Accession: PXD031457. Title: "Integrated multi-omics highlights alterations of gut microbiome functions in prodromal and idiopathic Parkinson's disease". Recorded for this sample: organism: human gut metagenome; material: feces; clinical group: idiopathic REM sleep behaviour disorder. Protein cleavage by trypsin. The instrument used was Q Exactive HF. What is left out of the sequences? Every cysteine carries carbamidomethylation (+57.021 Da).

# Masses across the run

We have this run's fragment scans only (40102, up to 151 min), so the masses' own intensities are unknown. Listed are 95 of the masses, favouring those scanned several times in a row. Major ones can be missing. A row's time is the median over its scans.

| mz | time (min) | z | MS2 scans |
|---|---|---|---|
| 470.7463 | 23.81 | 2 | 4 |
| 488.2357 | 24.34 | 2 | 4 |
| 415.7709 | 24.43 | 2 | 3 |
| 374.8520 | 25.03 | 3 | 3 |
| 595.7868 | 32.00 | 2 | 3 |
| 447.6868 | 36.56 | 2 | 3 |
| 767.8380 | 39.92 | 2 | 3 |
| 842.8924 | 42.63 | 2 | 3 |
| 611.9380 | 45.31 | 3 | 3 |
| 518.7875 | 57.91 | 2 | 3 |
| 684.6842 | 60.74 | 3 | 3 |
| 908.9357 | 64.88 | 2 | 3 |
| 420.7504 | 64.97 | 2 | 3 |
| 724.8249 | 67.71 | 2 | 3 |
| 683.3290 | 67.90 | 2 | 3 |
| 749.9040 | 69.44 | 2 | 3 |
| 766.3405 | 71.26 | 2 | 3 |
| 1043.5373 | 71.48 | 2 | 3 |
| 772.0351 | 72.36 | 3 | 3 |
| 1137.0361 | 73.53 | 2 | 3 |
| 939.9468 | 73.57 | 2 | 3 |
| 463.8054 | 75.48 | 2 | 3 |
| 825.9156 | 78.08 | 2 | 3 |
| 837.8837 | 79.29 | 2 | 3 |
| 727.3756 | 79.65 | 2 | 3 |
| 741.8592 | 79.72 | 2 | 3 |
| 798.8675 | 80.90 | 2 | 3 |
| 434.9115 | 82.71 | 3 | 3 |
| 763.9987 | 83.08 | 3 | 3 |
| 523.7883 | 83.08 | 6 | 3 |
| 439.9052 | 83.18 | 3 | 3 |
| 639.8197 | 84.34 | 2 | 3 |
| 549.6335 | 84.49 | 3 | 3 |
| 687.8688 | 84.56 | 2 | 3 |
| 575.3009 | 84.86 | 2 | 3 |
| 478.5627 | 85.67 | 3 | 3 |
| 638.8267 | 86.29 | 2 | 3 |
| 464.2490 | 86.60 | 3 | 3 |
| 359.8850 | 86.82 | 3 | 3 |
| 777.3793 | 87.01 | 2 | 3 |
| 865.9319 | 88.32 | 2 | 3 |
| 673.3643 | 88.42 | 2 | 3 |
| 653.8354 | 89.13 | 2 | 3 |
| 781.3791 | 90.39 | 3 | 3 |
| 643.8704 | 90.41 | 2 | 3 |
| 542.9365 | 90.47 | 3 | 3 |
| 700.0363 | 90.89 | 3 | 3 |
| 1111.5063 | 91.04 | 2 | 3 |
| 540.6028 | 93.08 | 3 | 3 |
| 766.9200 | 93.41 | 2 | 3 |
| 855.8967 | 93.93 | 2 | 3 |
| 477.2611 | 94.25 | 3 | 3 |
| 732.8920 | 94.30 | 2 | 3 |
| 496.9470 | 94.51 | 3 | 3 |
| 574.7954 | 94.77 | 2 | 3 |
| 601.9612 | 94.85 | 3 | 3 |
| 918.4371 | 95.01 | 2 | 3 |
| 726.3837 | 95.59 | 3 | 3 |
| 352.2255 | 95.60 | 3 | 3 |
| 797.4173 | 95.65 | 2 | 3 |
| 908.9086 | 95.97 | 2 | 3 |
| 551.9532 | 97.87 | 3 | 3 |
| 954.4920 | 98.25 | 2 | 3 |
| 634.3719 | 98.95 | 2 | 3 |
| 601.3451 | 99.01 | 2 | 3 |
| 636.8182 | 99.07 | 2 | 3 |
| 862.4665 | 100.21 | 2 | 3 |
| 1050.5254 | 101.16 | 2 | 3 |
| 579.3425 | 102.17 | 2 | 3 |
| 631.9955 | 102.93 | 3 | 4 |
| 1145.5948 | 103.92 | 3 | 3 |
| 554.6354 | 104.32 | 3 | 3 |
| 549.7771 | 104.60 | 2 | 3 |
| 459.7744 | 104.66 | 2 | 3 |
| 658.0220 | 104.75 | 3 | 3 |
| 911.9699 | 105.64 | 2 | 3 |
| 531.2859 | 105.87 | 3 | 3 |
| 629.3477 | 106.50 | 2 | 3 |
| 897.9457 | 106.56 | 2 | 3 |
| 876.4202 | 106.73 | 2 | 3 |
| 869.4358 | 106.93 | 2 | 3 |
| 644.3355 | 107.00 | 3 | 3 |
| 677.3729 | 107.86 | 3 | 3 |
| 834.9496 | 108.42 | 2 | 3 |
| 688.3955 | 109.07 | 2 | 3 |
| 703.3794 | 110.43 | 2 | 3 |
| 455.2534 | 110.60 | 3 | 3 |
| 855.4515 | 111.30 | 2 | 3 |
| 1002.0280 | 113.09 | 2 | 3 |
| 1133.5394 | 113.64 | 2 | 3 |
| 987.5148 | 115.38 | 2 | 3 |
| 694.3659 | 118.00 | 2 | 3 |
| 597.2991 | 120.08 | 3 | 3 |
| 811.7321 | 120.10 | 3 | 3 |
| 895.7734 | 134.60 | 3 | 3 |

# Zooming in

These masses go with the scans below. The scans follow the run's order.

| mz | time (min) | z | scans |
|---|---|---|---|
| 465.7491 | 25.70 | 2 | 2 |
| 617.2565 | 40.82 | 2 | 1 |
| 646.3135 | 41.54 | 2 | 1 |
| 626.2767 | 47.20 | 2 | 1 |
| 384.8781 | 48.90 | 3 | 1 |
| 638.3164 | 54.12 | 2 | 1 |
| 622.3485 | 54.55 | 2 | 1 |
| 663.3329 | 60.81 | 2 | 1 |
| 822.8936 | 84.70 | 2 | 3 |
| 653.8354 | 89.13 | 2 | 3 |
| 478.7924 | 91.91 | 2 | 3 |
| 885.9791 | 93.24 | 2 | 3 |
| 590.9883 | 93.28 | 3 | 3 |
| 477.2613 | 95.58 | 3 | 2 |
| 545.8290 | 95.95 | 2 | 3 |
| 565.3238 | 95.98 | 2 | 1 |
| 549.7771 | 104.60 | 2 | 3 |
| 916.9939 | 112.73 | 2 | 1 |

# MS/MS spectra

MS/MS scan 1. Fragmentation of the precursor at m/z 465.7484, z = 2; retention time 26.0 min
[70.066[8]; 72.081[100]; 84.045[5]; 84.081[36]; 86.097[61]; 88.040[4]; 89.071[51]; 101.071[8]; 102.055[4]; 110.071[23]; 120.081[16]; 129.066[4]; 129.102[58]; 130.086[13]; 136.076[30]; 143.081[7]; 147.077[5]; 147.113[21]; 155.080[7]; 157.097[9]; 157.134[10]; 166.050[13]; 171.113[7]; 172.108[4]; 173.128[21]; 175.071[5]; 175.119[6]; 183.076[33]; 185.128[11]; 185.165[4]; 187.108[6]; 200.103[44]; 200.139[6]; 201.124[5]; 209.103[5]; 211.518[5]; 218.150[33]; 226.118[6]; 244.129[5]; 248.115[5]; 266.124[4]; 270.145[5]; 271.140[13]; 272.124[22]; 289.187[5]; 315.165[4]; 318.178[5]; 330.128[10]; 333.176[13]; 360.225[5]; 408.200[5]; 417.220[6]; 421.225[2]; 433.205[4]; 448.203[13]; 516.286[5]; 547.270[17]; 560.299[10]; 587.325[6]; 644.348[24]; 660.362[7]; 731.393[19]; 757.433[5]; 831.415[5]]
Interpreted peaks:
72.081	imm(V)
84.045	imm(Q-NH3)
84.081	imm(K-NH3)
86.097	imm(L/I)
88.040	imm(D)
101.071	imm(Q)
129.102	y1-H2O
130.086	y1-NH3
147.113	y1
157.134	internal AI-CO
172.108	a2
183.076	b2-NH3
185.128	internal AI
200.103	b2
200.139	y2-H2O
201.124	y2-NH3
218.150	y2
271.140	b3
315.165	y3-H2O
330.128	internal VDD
333.176	y3
421.225	y8-H2O^2
448.203	y4
547.270	y5
660.362	y6
731.393	y7
Best match: AQAIVDDAK
Probability: 99%

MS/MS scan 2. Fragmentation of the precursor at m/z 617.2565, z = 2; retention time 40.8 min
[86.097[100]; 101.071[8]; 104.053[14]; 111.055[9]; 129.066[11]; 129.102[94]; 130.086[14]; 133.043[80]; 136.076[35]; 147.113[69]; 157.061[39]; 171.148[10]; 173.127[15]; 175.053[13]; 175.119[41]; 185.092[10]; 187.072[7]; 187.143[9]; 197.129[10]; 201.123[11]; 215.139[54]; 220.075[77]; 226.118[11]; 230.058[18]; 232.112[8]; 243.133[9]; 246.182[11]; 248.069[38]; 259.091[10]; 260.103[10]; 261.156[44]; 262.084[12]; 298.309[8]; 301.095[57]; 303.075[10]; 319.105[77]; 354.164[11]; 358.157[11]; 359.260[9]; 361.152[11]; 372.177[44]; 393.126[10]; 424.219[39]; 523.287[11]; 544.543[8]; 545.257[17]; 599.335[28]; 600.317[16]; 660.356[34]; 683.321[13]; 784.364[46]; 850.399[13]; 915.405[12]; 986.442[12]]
Interpreted peaks:
104.053	imm(M)
129.102	y1-H2O
130.086	y1-NH3
133.043	a1
136.076	imm(Y)
147.113	y1
220.075	a2
230.058	b2-H2O
248.069	b2
261.156	y2
262.084	internal TC
301.095	b3-H2O
319.105	b3
361.152	internal TCV
393.126	internal MTC
424.219	y3
523.287	y4
683.321	y5
784.364	y6
915.405	y7
986.442	y8
Best match: CSAMTCVYNK
Probability: 99%

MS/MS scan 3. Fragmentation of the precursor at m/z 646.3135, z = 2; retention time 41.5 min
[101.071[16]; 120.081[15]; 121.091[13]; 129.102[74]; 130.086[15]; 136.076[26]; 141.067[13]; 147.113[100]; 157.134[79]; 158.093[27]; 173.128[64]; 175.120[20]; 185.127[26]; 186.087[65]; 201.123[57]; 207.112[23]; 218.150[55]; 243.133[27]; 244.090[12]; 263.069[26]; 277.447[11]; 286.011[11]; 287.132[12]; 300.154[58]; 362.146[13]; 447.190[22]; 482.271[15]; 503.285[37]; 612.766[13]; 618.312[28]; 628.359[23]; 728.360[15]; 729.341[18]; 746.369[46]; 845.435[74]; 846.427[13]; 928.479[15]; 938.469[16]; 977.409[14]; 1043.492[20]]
Interpreted peaks:
101.071	imm(Q)
129.102	y1-H2O
130.086	y1-NH3
147.113	y1
157.134	a2
185.127	b2
201.123	y2-NH3
218.150	y2
244.090	internal QD
263.069	internal DM[Oxidation]
300.154	b3
447.190	b4
503.285	y5
618.312	y6
728.360	y7-H2O
729.341	y7-NH3
746.369	y7
845.435	y8
928.479	y9-CH4SO
Best match: LADM[Oxidation]VQDGVEAK
Probability: 99%

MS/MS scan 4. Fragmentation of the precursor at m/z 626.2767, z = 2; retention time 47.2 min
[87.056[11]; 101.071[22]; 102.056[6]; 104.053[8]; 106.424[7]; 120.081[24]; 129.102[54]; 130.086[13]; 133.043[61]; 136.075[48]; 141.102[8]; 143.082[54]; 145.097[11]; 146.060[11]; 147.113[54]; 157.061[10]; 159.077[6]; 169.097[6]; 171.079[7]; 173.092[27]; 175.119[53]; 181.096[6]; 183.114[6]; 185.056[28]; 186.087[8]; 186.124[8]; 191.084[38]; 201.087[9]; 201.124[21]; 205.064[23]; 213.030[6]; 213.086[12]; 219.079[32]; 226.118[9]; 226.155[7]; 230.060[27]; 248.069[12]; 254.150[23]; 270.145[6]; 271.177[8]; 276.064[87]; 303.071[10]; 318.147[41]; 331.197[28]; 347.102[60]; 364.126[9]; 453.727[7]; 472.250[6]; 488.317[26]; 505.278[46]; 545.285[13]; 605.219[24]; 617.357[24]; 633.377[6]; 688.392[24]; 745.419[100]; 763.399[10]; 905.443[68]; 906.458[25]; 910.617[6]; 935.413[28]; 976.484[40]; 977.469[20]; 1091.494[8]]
Interpreted peaks: -
Best match: no reliable match

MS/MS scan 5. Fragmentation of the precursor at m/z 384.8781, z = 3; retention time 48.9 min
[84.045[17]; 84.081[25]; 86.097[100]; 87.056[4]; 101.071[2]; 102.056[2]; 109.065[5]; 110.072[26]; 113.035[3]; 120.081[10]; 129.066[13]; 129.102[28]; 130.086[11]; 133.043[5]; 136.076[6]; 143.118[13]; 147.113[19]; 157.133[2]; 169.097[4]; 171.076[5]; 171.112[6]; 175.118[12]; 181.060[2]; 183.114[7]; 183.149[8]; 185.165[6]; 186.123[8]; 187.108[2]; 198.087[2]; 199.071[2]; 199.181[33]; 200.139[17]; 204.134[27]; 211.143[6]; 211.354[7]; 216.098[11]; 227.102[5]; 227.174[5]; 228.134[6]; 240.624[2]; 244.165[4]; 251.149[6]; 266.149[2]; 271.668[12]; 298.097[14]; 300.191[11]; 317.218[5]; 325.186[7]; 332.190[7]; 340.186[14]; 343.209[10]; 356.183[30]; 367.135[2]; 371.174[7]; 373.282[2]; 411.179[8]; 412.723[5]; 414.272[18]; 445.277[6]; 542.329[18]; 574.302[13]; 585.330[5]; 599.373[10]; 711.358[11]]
Interpreted peaks:
84.081	imm(K-NH3)
86.097	imm(L/I)
87.056	imm(N)
110.072	imm(H)
129.102	y1-H2O
130.086	y1-NH3
133.043	imm(C(cam))
143.118	internal IG-CO
147.113	y1
171.112	internal IG
183.149	internal PI-CO
186.123	y2-H2O
187.108	y2-NH3
198.087	b2-H2O
199.071	b2-NH3
199.181	internal II-CO
200.139	internal NI-CO
204.134	y2
211.143	internal PI
216.098	b2
227.174	internal II
228.134	internal NI
251.149	internal IH
298.097	internal HC
300.191	y3-NH3
317.218	y3
356.183	y6^2
371.174	internal CPI
411.179	internal IHC
412.723	y7^2
414.272	y4
574.302	y5
711.358	y6
Best match: TNIIHCPIGK
Probability: 99%

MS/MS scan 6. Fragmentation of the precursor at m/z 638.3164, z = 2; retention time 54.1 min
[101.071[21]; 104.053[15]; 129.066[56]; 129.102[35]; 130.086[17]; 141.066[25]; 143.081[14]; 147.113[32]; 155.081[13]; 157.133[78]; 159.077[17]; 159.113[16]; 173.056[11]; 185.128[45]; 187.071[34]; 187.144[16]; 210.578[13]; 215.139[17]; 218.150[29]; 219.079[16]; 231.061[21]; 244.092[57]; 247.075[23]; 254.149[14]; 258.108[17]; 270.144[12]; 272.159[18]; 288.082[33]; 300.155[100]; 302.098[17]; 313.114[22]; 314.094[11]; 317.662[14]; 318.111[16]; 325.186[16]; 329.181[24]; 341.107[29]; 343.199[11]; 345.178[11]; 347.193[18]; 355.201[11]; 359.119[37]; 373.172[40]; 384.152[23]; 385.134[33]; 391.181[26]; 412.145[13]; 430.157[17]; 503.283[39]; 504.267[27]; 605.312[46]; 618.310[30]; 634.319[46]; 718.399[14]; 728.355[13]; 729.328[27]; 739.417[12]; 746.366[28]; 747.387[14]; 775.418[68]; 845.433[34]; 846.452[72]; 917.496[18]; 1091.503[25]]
Against scan 3, the neutral mass is about 15.99 Da lighter. Recurring here: that scan's b2, b3, y1, y2, y5, y6, y7 and y8.
Interpreted peaks:
101.071	imm(Q)
104.053	imm(M)
129.102	y1-H2O
130.086	y1-NH3
147.113	y1
157.133	a2
185.128	b2
218.150	y2
272.159	a3
300.155	b3
318.111	internal ADM
329.181	y3-H2O
347.193	y3
503.283	y5
618.310	y6
728.355	y7-H2O
746.366	y7
845.433	y8
1091.503	y10
Best match: LADMVQDGVEAK
Probability: 99%

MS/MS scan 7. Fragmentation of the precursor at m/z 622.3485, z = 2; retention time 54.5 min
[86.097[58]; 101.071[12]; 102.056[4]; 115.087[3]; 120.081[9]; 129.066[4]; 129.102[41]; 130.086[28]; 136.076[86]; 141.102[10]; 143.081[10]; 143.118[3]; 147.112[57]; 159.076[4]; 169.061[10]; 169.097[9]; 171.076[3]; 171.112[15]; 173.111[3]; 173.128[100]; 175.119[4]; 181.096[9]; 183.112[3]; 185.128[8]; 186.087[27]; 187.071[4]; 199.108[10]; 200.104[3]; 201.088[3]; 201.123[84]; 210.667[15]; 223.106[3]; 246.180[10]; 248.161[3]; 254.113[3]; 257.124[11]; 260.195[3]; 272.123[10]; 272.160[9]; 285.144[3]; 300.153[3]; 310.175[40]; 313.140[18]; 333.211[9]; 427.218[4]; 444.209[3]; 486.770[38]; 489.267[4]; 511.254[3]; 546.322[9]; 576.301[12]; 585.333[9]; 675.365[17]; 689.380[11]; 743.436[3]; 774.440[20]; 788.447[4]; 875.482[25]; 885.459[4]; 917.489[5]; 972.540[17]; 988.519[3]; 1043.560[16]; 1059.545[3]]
Interpreted peaks:
102.056	imm(E)
129.102	y1-H2O
130.086	y1-NH3
141.102	internal AP-CO
143.118	internal VA-CO
147.112	y1
169.097	internal AP
171.112	internal VA
173.128	a2
181.096	internal PT-H2O
183.112	b2-H2O
199.108	internal PT
201.123	b2
246.180	y2
272.160	b3
333.211	y3
427.218	internal PTVE
444.209	internal TVEN
486.770	y9^2
546.322	y5
675.365	y6
774.440	y7
875.482	y8
972.540	y9
1043.560	y10
Best match: TVAPTVENVSVK
Probability: 99%

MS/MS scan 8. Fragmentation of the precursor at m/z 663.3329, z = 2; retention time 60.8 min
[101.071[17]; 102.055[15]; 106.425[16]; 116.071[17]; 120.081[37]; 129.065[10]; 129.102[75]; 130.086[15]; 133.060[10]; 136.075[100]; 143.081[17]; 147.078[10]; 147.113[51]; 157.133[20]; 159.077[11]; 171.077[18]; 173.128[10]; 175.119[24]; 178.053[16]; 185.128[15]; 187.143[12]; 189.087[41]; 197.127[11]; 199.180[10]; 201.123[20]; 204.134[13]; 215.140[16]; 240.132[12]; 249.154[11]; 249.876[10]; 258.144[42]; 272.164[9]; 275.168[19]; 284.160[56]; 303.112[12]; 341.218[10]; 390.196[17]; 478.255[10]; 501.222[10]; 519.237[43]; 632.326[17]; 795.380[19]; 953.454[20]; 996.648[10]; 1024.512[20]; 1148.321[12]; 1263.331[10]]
Interpreted peaks:
101.071	imm(Q)
102.055	imm(E)
129.102	y1-H2O
130.086	y1-NH3
136.075	imm(Y)
147.113	y1
157.133	internal LA-CO
159.077	internal AS
171.077	b2-H2O
185.128	internal LA
187.143	internal TL-CO
189.087	b2
197.127	internal TL-H2O
215.140	internal TL
258.144	y2-NH3
275.168	y2
284.160	b3-H2O
390.196	y3
501.222	y4-H2O
519.237	y4
632.326	y5
795.380	y6
953.454	y8
1024.512	y9
Best match: STLASAYIEDQK
Probability: 99%

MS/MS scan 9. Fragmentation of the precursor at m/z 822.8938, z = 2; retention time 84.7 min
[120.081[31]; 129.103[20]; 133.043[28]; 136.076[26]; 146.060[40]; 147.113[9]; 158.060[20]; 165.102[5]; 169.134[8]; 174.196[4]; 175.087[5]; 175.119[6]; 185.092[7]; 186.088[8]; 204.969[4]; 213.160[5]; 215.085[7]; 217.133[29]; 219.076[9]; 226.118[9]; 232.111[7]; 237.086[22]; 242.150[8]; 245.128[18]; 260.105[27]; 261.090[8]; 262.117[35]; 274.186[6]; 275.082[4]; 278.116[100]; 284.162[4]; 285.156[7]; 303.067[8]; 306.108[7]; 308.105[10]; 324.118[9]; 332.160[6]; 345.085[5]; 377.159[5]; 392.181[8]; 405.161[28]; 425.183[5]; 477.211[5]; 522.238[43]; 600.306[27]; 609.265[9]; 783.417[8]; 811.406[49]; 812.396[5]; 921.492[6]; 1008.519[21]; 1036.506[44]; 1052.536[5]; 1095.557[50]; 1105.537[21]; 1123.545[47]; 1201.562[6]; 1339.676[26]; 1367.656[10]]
Interpreted peaks:
120.081	imm(F)
133.043	imm(C(cam))
260.105	y2-H2O
278.116	y2
332.160	internal SPF
425.183	y3
522.238	y4
600.306	b5
609.265	y5
811.406	b7
1008.519	a9
1036.506	b9
1105.537	b10-H2O
1123.545	b10
1201.562	y10
1339.676	a12
1367.656	b12
Best match: SDLQRPNPQSPFCV
Probability: 99%

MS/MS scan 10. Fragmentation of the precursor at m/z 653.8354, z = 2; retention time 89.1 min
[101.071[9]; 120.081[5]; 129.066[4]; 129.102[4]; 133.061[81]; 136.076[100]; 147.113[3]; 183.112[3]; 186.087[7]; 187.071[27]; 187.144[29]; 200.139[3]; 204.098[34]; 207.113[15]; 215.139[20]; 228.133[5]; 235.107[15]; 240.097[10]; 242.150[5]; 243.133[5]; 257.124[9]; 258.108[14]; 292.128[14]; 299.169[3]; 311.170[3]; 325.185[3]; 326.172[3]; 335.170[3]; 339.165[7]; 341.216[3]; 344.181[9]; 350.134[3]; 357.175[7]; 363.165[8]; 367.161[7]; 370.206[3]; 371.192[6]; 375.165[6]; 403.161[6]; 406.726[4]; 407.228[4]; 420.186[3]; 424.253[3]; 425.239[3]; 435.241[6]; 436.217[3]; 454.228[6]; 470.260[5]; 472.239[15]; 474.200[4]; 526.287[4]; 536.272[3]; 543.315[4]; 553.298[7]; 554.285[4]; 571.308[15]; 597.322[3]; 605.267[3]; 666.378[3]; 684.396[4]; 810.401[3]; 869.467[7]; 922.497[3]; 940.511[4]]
Interpreted peaks:
101.071	imm(Q)
129.066	internal GA
133.061	y1
136.076	imm(Y)
186.087	y2-H2O
187.071	y2-NH3
187.144	a2
200.139	internal QV-CO
204.098	y2
207.113	internal AY-CO
215.139	b2
228.133	internal QV
235.107	internal AY
240.097	internal EQ-H2O
242.150	internal IQ
243.133	internal LE
257.124	internal QGA
258.108	internal EQ
292.128	internal GAY
299.169	internal IQG
326.172	b3-H2O
339.165	internal EQV-H2O
341.216	internal QVI
344.181	b3
350.134	y3-NH3
357.175	internal EQV
363.165	internal GAYA
367.161	y3
370.206	internal IQGA
371.192	internal LEQ
420.186	y4-H2O
454.228	b4-H2O
470.260	internal LEQV
472.239	b4
543.315	a5
553.298	b5-H2O
554.285	b5-NH3
571.308	b5
666.378	b6-H2O
684.396	b6
869.467	b8
922.497	b9-H2O
940.511	b9
Best match: TLEQVIQGAYAN
Probability: 99%

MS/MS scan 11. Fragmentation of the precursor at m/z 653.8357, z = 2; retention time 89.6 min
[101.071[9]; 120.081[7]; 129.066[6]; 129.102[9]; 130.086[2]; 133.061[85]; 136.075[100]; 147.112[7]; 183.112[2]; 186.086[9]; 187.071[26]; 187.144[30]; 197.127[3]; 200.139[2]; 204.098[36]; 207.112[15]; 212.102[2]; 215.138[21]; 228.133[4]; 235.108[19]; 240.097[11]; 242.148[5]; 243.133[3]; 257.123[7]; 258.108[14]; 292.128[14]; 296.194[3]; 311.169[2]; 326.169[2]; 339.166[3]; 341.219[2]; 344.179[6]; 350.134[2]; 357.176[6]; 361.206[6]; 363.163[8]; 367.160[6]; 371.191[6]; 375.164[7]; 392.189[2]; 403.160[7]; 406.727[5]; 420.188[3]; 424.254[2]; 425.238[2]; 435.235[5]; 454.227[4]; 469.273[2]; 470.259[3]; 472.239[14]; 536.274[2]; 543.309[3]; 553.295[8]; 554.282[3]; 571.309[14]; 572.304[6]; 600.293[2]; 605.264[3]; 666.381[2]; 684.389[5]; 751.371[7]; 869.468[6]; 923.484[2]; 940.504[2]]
The same precursor as scan 10. Shared peaks include scan 10's b4, b5, b6, b8, b9, y1, y2 and y3.
Interpreted peaks:
101.071	imm(Q)
129.066	internal GA
133.061	y1
136.075	imm(Y)
186.086	y2-H2O
187.071	y2-NH3
187.144	a2
197.127	b2-H2O
200.139	internal QV-CO
204.098	y2
207.112	internal AY-CO
215.138	b2
228.133	internal QV
235.108	internal AY
240.097	internal EQ-H2O
242.148	internal IQ
243.133	internal LE
257.123	internal QGA
258.108	internal EQ
292.128	internal GAY
326.169	b3-H2O
339.166	internal EQV-H2O
341.219	internal QVI
344.179	b3
350.134	y3-NH3
357.176	internal EQV
363.163	internal GAYA
367.160	y3
371.191	internal LEQ
420.188	y4-H2O
454.227	b4-H2O
469.273	internal QVIQ
470.259	internal LEQV
472.239	b4
543.309	a5
553.295	b5-H2O
554.282	b5-NH3
571.309	b5
666.381	b6-H2O
684.389	b6
869.468	b8
923.484	b9-NH3
940.504	b9
Best match: TLEQVIQGAYAN
Probability: 99%

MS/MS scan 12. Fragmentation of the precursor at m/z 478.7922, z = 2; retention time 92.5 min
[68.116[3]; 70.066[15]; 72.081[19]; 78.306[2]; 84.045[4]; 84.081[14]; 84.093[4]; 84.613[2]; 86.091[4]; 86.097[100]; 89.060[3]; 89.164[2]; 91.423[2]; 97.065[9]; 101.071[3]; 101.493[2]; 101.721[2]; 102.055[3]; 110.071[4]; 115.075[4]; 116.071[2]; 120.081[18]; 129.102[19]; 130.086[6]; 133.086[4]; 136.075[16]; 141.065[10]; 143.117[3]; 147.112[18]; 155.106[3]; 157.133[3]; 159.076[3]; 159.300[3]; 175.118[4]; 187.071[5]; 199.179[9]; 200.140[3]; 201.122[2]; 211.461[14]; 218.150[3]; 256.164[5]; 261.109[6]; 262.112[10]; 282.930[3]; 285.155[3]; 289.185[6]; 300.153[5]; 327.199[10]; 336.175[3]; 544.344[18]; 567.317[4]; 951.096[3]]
Interpreted peaks: -
Best match: none found

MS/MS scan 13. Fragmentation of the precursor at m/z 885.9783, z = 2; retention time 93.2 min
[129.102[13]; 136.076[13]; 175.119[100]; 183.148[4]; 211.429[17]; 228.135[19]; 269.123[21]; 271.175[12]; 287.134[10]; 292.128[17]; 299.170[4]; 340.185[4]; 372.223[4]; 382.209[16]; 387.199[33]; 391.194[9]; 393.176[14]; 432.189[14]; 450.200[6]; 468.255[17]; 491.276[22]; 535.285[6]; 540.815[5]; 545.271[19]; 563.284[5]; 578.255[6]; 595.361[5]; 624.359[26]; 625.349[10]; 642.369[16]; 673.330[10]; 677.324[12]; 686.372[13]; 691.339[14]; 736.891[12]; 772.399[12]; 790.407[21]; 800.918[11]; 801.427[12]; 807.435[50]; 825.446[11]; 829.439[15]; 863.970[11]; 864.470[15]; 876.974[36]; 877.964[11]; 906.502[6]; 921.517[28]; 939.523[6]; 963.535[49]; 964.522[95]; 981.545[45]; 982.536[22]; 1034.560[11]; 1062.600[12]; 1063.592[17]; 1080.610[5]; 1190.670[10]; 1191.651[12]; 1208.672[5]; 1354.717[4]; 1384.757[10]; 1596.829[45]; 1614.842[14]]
Interpreted peaks:
136.076	imm(Y)
175.119	y1
228.135	b3
271.175	a4
287.134	internal GGAT
292.128	internal YQ
299.170	b4
340.185	internal PIE
382.209	b5-H2O
387.199	y3
391.194	internal YQV
393.176	internal TYQ
468.255	internal VRPD
491.276	y8^2
535.285	a6
540.815	y9^2
545.271	b6-H2O
563.284	b6
624.359	y5-H2O
625.349	y5-NH3
642.369	y5
673.330	b7-H2O
686.372	y11^2
691.339	b7
736.891	y12^2
772.399	b8-H2O
790.407	b8
800.918	y14^2
829.439	y15^2
876.974	precursor-H2O^2
963.535	y8-H2O
964.522	y8-NH3
981.545	y8
982.536	b10-H2O
1062.600	y9-H2O
1063.592	y9-NH3
1080.610	y9
1190.670	y10-H2O
1191.651	y10-NH3
1208.672	y10
1354.717	y11-NH3
1384.757	b13
1596.829	b15
Best match: IGGATYQVPIEVRPDR
Probability: 99%

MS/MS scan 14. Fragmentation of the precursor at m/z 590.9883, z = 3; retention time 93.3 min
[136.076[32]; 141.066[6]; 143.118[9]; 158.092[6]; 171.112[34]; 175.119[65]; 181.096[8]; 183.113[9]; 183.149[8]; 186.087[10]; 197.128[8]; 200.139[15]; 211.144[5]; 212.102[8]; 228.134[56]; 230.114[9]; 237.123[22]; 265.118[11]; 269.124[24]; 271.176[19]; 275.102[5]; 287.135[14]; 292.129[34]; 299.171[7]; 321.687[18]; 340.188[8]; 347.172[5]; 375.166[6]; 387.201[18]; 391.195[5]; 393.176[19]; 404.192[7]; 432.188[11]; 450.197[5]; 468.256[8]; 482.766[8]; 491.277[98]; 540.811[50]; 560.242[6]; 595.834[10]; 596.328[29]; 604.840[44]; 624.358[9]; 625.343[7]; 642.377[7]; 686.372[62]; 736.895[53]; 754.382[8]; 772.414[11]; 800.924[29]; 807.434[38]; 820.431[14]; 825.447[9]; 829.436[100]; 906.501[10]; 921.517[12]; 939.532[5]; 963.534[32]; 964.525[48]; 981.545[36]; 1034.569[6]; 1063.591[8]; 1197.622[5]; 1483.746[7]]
The same neutral mass as scan 13, in a different charge state and at about the same time. Shared peaks include that scan's y3, y8, y8^2, y9^2, y11^2, y12^2, y14^2 and y15^2.
Interpreted peaks:
136.076	imm(Y)
143.118	a2
158.092	y1-NH3
171.112	b2
175.119	y1
183.149	internal PI-CO
186.087	internal GGA
197.128	internal VP
200.139	a3
211.144	internal PI
212.102	internal GAT-H2O
228.134	b3
230.114	internal GAT
237.123	internal TY-CO
265.118	internal TY
271.176	a4
287.135	internal GGAT
292.129	internal YQ
299.171	b4
321.687	y5^2
340.188	internal PIE
375.166	internal TYQ-H2O
387.201	y3
391.195	internal YQV
393.176	internal TYQ
468.256	internal VRPD
482.766	y8-NH3^2
491.277	y8^2
540.811	y9^2
595.834	y10-H2O^2
596.328	y10-NH3^2
604.840	y10^2
624.358	y5-H2O
625.343	y5-NH3
686.372	y11^2
736.895	y12^2
754.382	y6-NH3
772.414	y13^2
800.924	y14^2
820.431	y15-H2O^2
829.436	y15^2
963.534	y8-H2O
964.525	y8-NH3
981.545	y8
1063.591	y9-NH3
Best match: IGGATYQVPIEVRPDR
Probability: 99%

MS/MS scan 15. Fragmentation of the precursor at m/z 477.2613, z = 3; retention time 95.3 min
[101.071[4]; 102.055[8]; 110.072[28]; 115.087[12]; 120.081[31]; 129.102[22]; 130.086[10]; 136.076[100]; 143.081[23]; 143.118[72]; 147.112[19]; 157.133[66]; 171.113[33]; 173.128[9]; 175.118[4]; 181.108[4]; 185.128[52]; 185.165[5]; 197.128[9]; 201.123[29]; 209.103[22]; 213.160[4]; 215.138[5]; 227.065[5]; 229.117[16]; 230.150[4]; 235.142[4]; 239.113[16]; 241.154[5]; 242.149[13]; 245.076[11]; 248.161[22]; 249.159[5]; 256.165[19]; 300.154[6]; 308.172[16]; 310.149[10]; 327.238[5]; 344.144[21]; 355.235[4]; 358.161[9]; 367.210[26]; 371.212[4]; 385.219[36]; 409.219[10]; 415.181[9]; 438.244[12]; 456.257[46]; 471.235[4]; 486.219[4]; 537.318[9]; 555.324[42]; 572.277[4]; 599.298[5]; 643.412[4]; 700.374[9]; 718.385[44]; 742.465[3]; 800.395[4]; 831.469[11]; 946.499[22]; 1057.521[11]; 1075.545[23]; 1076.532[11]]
Interpreted peaks:
102.055	imm(E)
110.072	imm(H)
115.087	internal AA-CO
129.102	y1-H2O
130.086	y1-NH3
136.076	imm(Y)
143.081	internal AA
143.118	internal AV-CO
147.112	y1
157.133	a2
171.113	internal AV
181.108	internal AH-CO
185.128	b2
201.123	internal VE-CO
209.103	internal AH
227.065	internal ED-H2O
229.117	internal VE
230.150	y2-H2O
239.113	internal HT
242.149	internal AAV
245.076	internal ED
248.161	y2
256.165	b3
300.154	internal AVE
308.172	internal VAH
310.149	internal AHT
327.238	a4
344.144	internal VED
355.235	b4
358.161	internal EDL
367.210	y3-H2O
385.219	y3
409.219	internal VAHT
415.181	internal AVED
438.244	y4-H2O
456.257	y4
471.235	internal YVAH
537.318	y5-H2O
555.324	y5
599.298	b6
700.374	y6-H2O
718.385	y6
831.469	y7
946.499	y8
1057.521	y9-H2O
1075.545	y9
Best match: IAAVEDLYVAHTK
Probability: 99%

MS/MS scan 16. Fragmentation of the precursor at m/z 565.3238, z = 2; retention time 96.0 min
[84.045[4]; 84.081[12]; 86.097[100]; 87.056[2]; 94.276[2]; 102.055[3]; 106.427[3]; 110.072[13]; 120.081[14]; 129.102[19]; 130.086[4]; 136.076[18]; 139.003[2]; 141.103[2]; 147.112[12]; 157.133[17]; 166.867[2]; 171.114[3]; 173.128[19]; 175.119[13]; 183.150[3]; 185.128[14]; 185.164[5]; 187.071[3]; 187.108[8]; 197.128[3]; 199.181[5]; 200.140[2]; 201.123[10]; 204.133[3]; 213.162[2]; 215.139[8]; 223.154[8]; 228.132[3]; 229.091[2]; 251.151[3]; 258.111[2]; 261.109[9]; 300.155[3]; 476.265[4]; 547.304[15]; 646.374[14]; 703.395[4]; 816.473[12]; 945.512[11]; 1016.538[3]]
Interpreted peaks:
84.045	imm(E-H2O)
86.097	imm(L/I)
102.055	imm(E)
157.133	a2
171.114	internal GL
175.119	y1
185.128	b2
187.071	internal EG
258.111	internal AEG
300.155	internal EGL
476.265	y4
547.304	y5
646.374	y6
816.473	y8
945.512	y9
1016.538	y10
Best match: IAEGLVAMAVR
Probability: 99%

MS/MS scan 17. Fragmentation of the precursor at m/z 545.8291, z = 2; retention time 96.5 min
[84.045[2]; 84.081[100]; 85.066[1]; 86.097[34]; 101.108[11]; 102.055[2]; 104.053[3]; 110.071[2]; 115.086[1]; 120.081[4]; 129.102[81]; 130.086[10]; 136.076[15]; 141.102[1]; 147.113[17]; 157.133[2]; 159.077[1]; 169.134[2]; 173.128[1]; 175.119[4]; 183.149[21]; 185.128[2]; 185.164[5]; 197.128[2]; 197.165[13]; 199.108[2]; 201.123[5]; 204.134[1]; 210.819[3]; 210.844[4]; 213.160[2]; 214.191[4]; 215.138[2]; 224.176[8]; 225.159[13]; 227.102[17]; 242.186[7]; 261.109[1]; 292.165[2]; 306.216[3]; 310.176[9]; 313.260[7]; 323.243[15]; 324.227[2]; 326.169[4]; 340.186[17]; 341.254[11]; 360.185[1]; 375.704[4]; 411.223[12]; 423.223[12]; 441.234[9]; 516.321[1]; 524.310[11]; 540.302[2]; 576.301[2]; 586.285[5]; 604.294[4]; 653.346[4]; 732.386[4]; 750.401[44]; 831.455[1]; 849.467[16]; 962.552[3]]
Interpreted peaks:
84.045	imm(E-H2O)
84.081	imm(K-NH3)
86.097	imm(L/I)
101.108	a1
102.055	imm(E)
129.102	y1-H2O
130.086	y1-NH3
136.076	imm(Y)
147.113	y1
169.134	internal VP-CO
185.164	internal LV-CO
197.128	internal VP
199.108	internal PE-CO
213.160	internal LV
214.191	a2
215.138	internal LT
224.176	b2-H2O
225.159	b2-NH3
227.102	internal PE
242.186	b2
292.165	y2-H2O
310.176	y2
313.260	a3
323.243	b3-H2O
324.227	b3-NH3
326.169	internal VPE
340.186	internal PEL
341.254	b3
375.704	y6^2
411.223	y3
441.234	internal PELT
524.310	y4
604.294	internal PELTY
653.346	y5
732.386	y6-H2O
750.401	y6
831.455	y7-H2O
849.467	y7
962.552	y8
Best match: KLVPELTYK
Probability: 99%

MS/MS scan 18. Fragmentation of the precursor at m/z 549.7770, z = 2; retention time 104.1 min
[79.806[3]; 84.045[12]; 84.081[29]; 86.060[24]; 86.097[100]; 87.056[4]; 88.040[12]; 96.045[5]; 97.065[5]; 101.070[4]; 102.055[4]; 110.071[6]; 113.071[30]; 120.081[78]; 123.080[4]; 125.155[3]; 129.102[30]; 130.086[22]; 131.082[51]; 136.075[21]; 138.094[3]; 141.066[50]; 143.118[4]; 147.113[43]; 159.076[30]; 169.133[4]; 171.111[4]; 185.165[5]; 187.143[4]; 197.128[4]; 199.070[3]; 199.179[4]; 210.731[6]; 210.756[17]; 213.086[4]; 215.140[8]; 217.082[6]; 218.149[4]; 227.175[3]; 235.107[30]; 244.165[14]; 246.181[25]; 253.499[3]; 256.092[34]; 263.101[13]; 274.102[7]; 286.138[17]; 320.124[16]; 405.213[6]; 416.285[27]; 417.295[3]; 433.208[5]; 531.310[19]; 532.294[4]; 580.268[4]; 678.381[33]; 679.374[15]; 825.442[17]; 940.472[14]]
Interpreted peaks:
84.081	imm(K-NH3)
86.097	imm(L/I)
88.040	imm(D)
120.081	imm(F)
129.102	y1-H2O
130.086	y1-NH3
131.082	a2
141.066	b2-H2O
143.118	internal GI-CO
147.113	y1
159.076	b2
171.111	internal GI
199.070	internal TD-H2O
217.082	internal TD
235.107	internal DF-CO
246.181	y2
256.092	b3-H2O
263.101	internal DF
274.102	b3
286.138	internal DGI
320.124	internal FDG
416.285	y4
433.208	internal FDGI
531.310	y5
678.381	y6
825.442	y7
940.472	y8
Best match: GTDFFDGIVK
Probability: 50%
Other possibilities: GTDFFDGLVK, probability 50%

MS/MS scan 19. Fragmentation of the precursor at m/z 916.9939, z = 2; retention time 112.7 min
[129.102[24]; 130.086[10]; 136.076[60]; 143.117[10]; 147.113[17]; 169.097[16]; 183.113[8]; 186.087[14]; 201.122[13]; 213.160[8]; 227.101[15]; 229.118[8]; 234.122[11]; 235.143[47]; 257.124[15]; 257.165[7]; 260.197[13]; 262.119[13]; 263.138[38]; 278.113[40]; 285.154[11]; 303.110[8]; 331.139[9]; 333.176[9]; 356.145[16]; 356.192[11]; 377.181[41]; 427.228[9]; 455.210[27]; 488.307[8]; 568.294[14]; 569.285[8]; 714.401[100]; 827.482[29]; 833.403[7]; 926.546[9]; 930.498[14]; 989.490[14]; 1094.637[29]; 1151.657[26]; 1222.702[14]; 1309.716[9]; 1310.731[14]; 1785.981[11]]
Interpreted peaks:
129.102	y1-H2O
130.086	y1-NH3
136.076	imm(Y)
147.113	y1
169.097	internal PA
201.122	internal EV-CO
213.160	internal VL
227.101	internal PE
229.118	internal EV
234.122	internal NF-CO
235.143	a2
260.197	y2
262.119	internal NF
263.138	b2
278.113	internal YN
356.145	internal PEE
377.181	b3
455.210	internal PEEV
488.307	y4
568.294	internal PEEVL
714.401	y6
827.482	y7
926.546	y8
1094.637	y10
1151.657	y11
1222.702	y12
1309.716	y13
1310.731	y13 M+1
Best match: VYNFSAGPAVLPEEVLK
Probability: 99%

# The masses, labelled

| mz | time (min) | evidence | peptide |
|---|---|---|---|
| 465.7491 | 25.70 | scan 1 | AQAIVDDAK |
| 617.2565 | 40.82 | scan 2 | CSAMTCVYNK |
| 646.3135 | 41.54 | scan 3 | LADM[Oxidation]VQDGVEAK |
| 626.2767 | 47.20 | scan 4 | not assigned |
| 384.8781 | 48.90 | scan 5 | TNIIHCPIGK |
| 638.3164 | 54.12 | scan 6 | LADMVQDGVEAK |
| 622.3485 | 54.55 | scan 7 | TVAPTVENVSVK |
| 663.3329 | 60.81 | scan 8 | STLASAYIEDQK |
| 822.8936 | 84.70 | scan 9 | SDLQRPNPQSPFCV |
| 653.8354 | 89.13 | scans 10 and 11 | TLEQVIQGAYAN |
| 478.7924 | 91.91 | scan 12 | not assigned |
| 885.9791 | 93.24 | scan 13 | IGGATYQVPIEVRPDR |
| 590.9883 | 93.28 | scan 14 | IGGATYQVPIEVRPDR |
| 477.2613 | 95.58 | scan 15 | IAAVEDLYVAHTK |
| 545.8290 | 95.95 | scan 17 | KLVPELTYK |
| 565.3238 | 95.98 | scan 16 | IAEGLVAMAVR |
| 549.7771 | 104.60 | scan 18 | GTDFFDGIVK (I or L uncertain) |
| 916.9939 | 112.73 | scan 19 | VYNFSAGPAVLPEEVLK |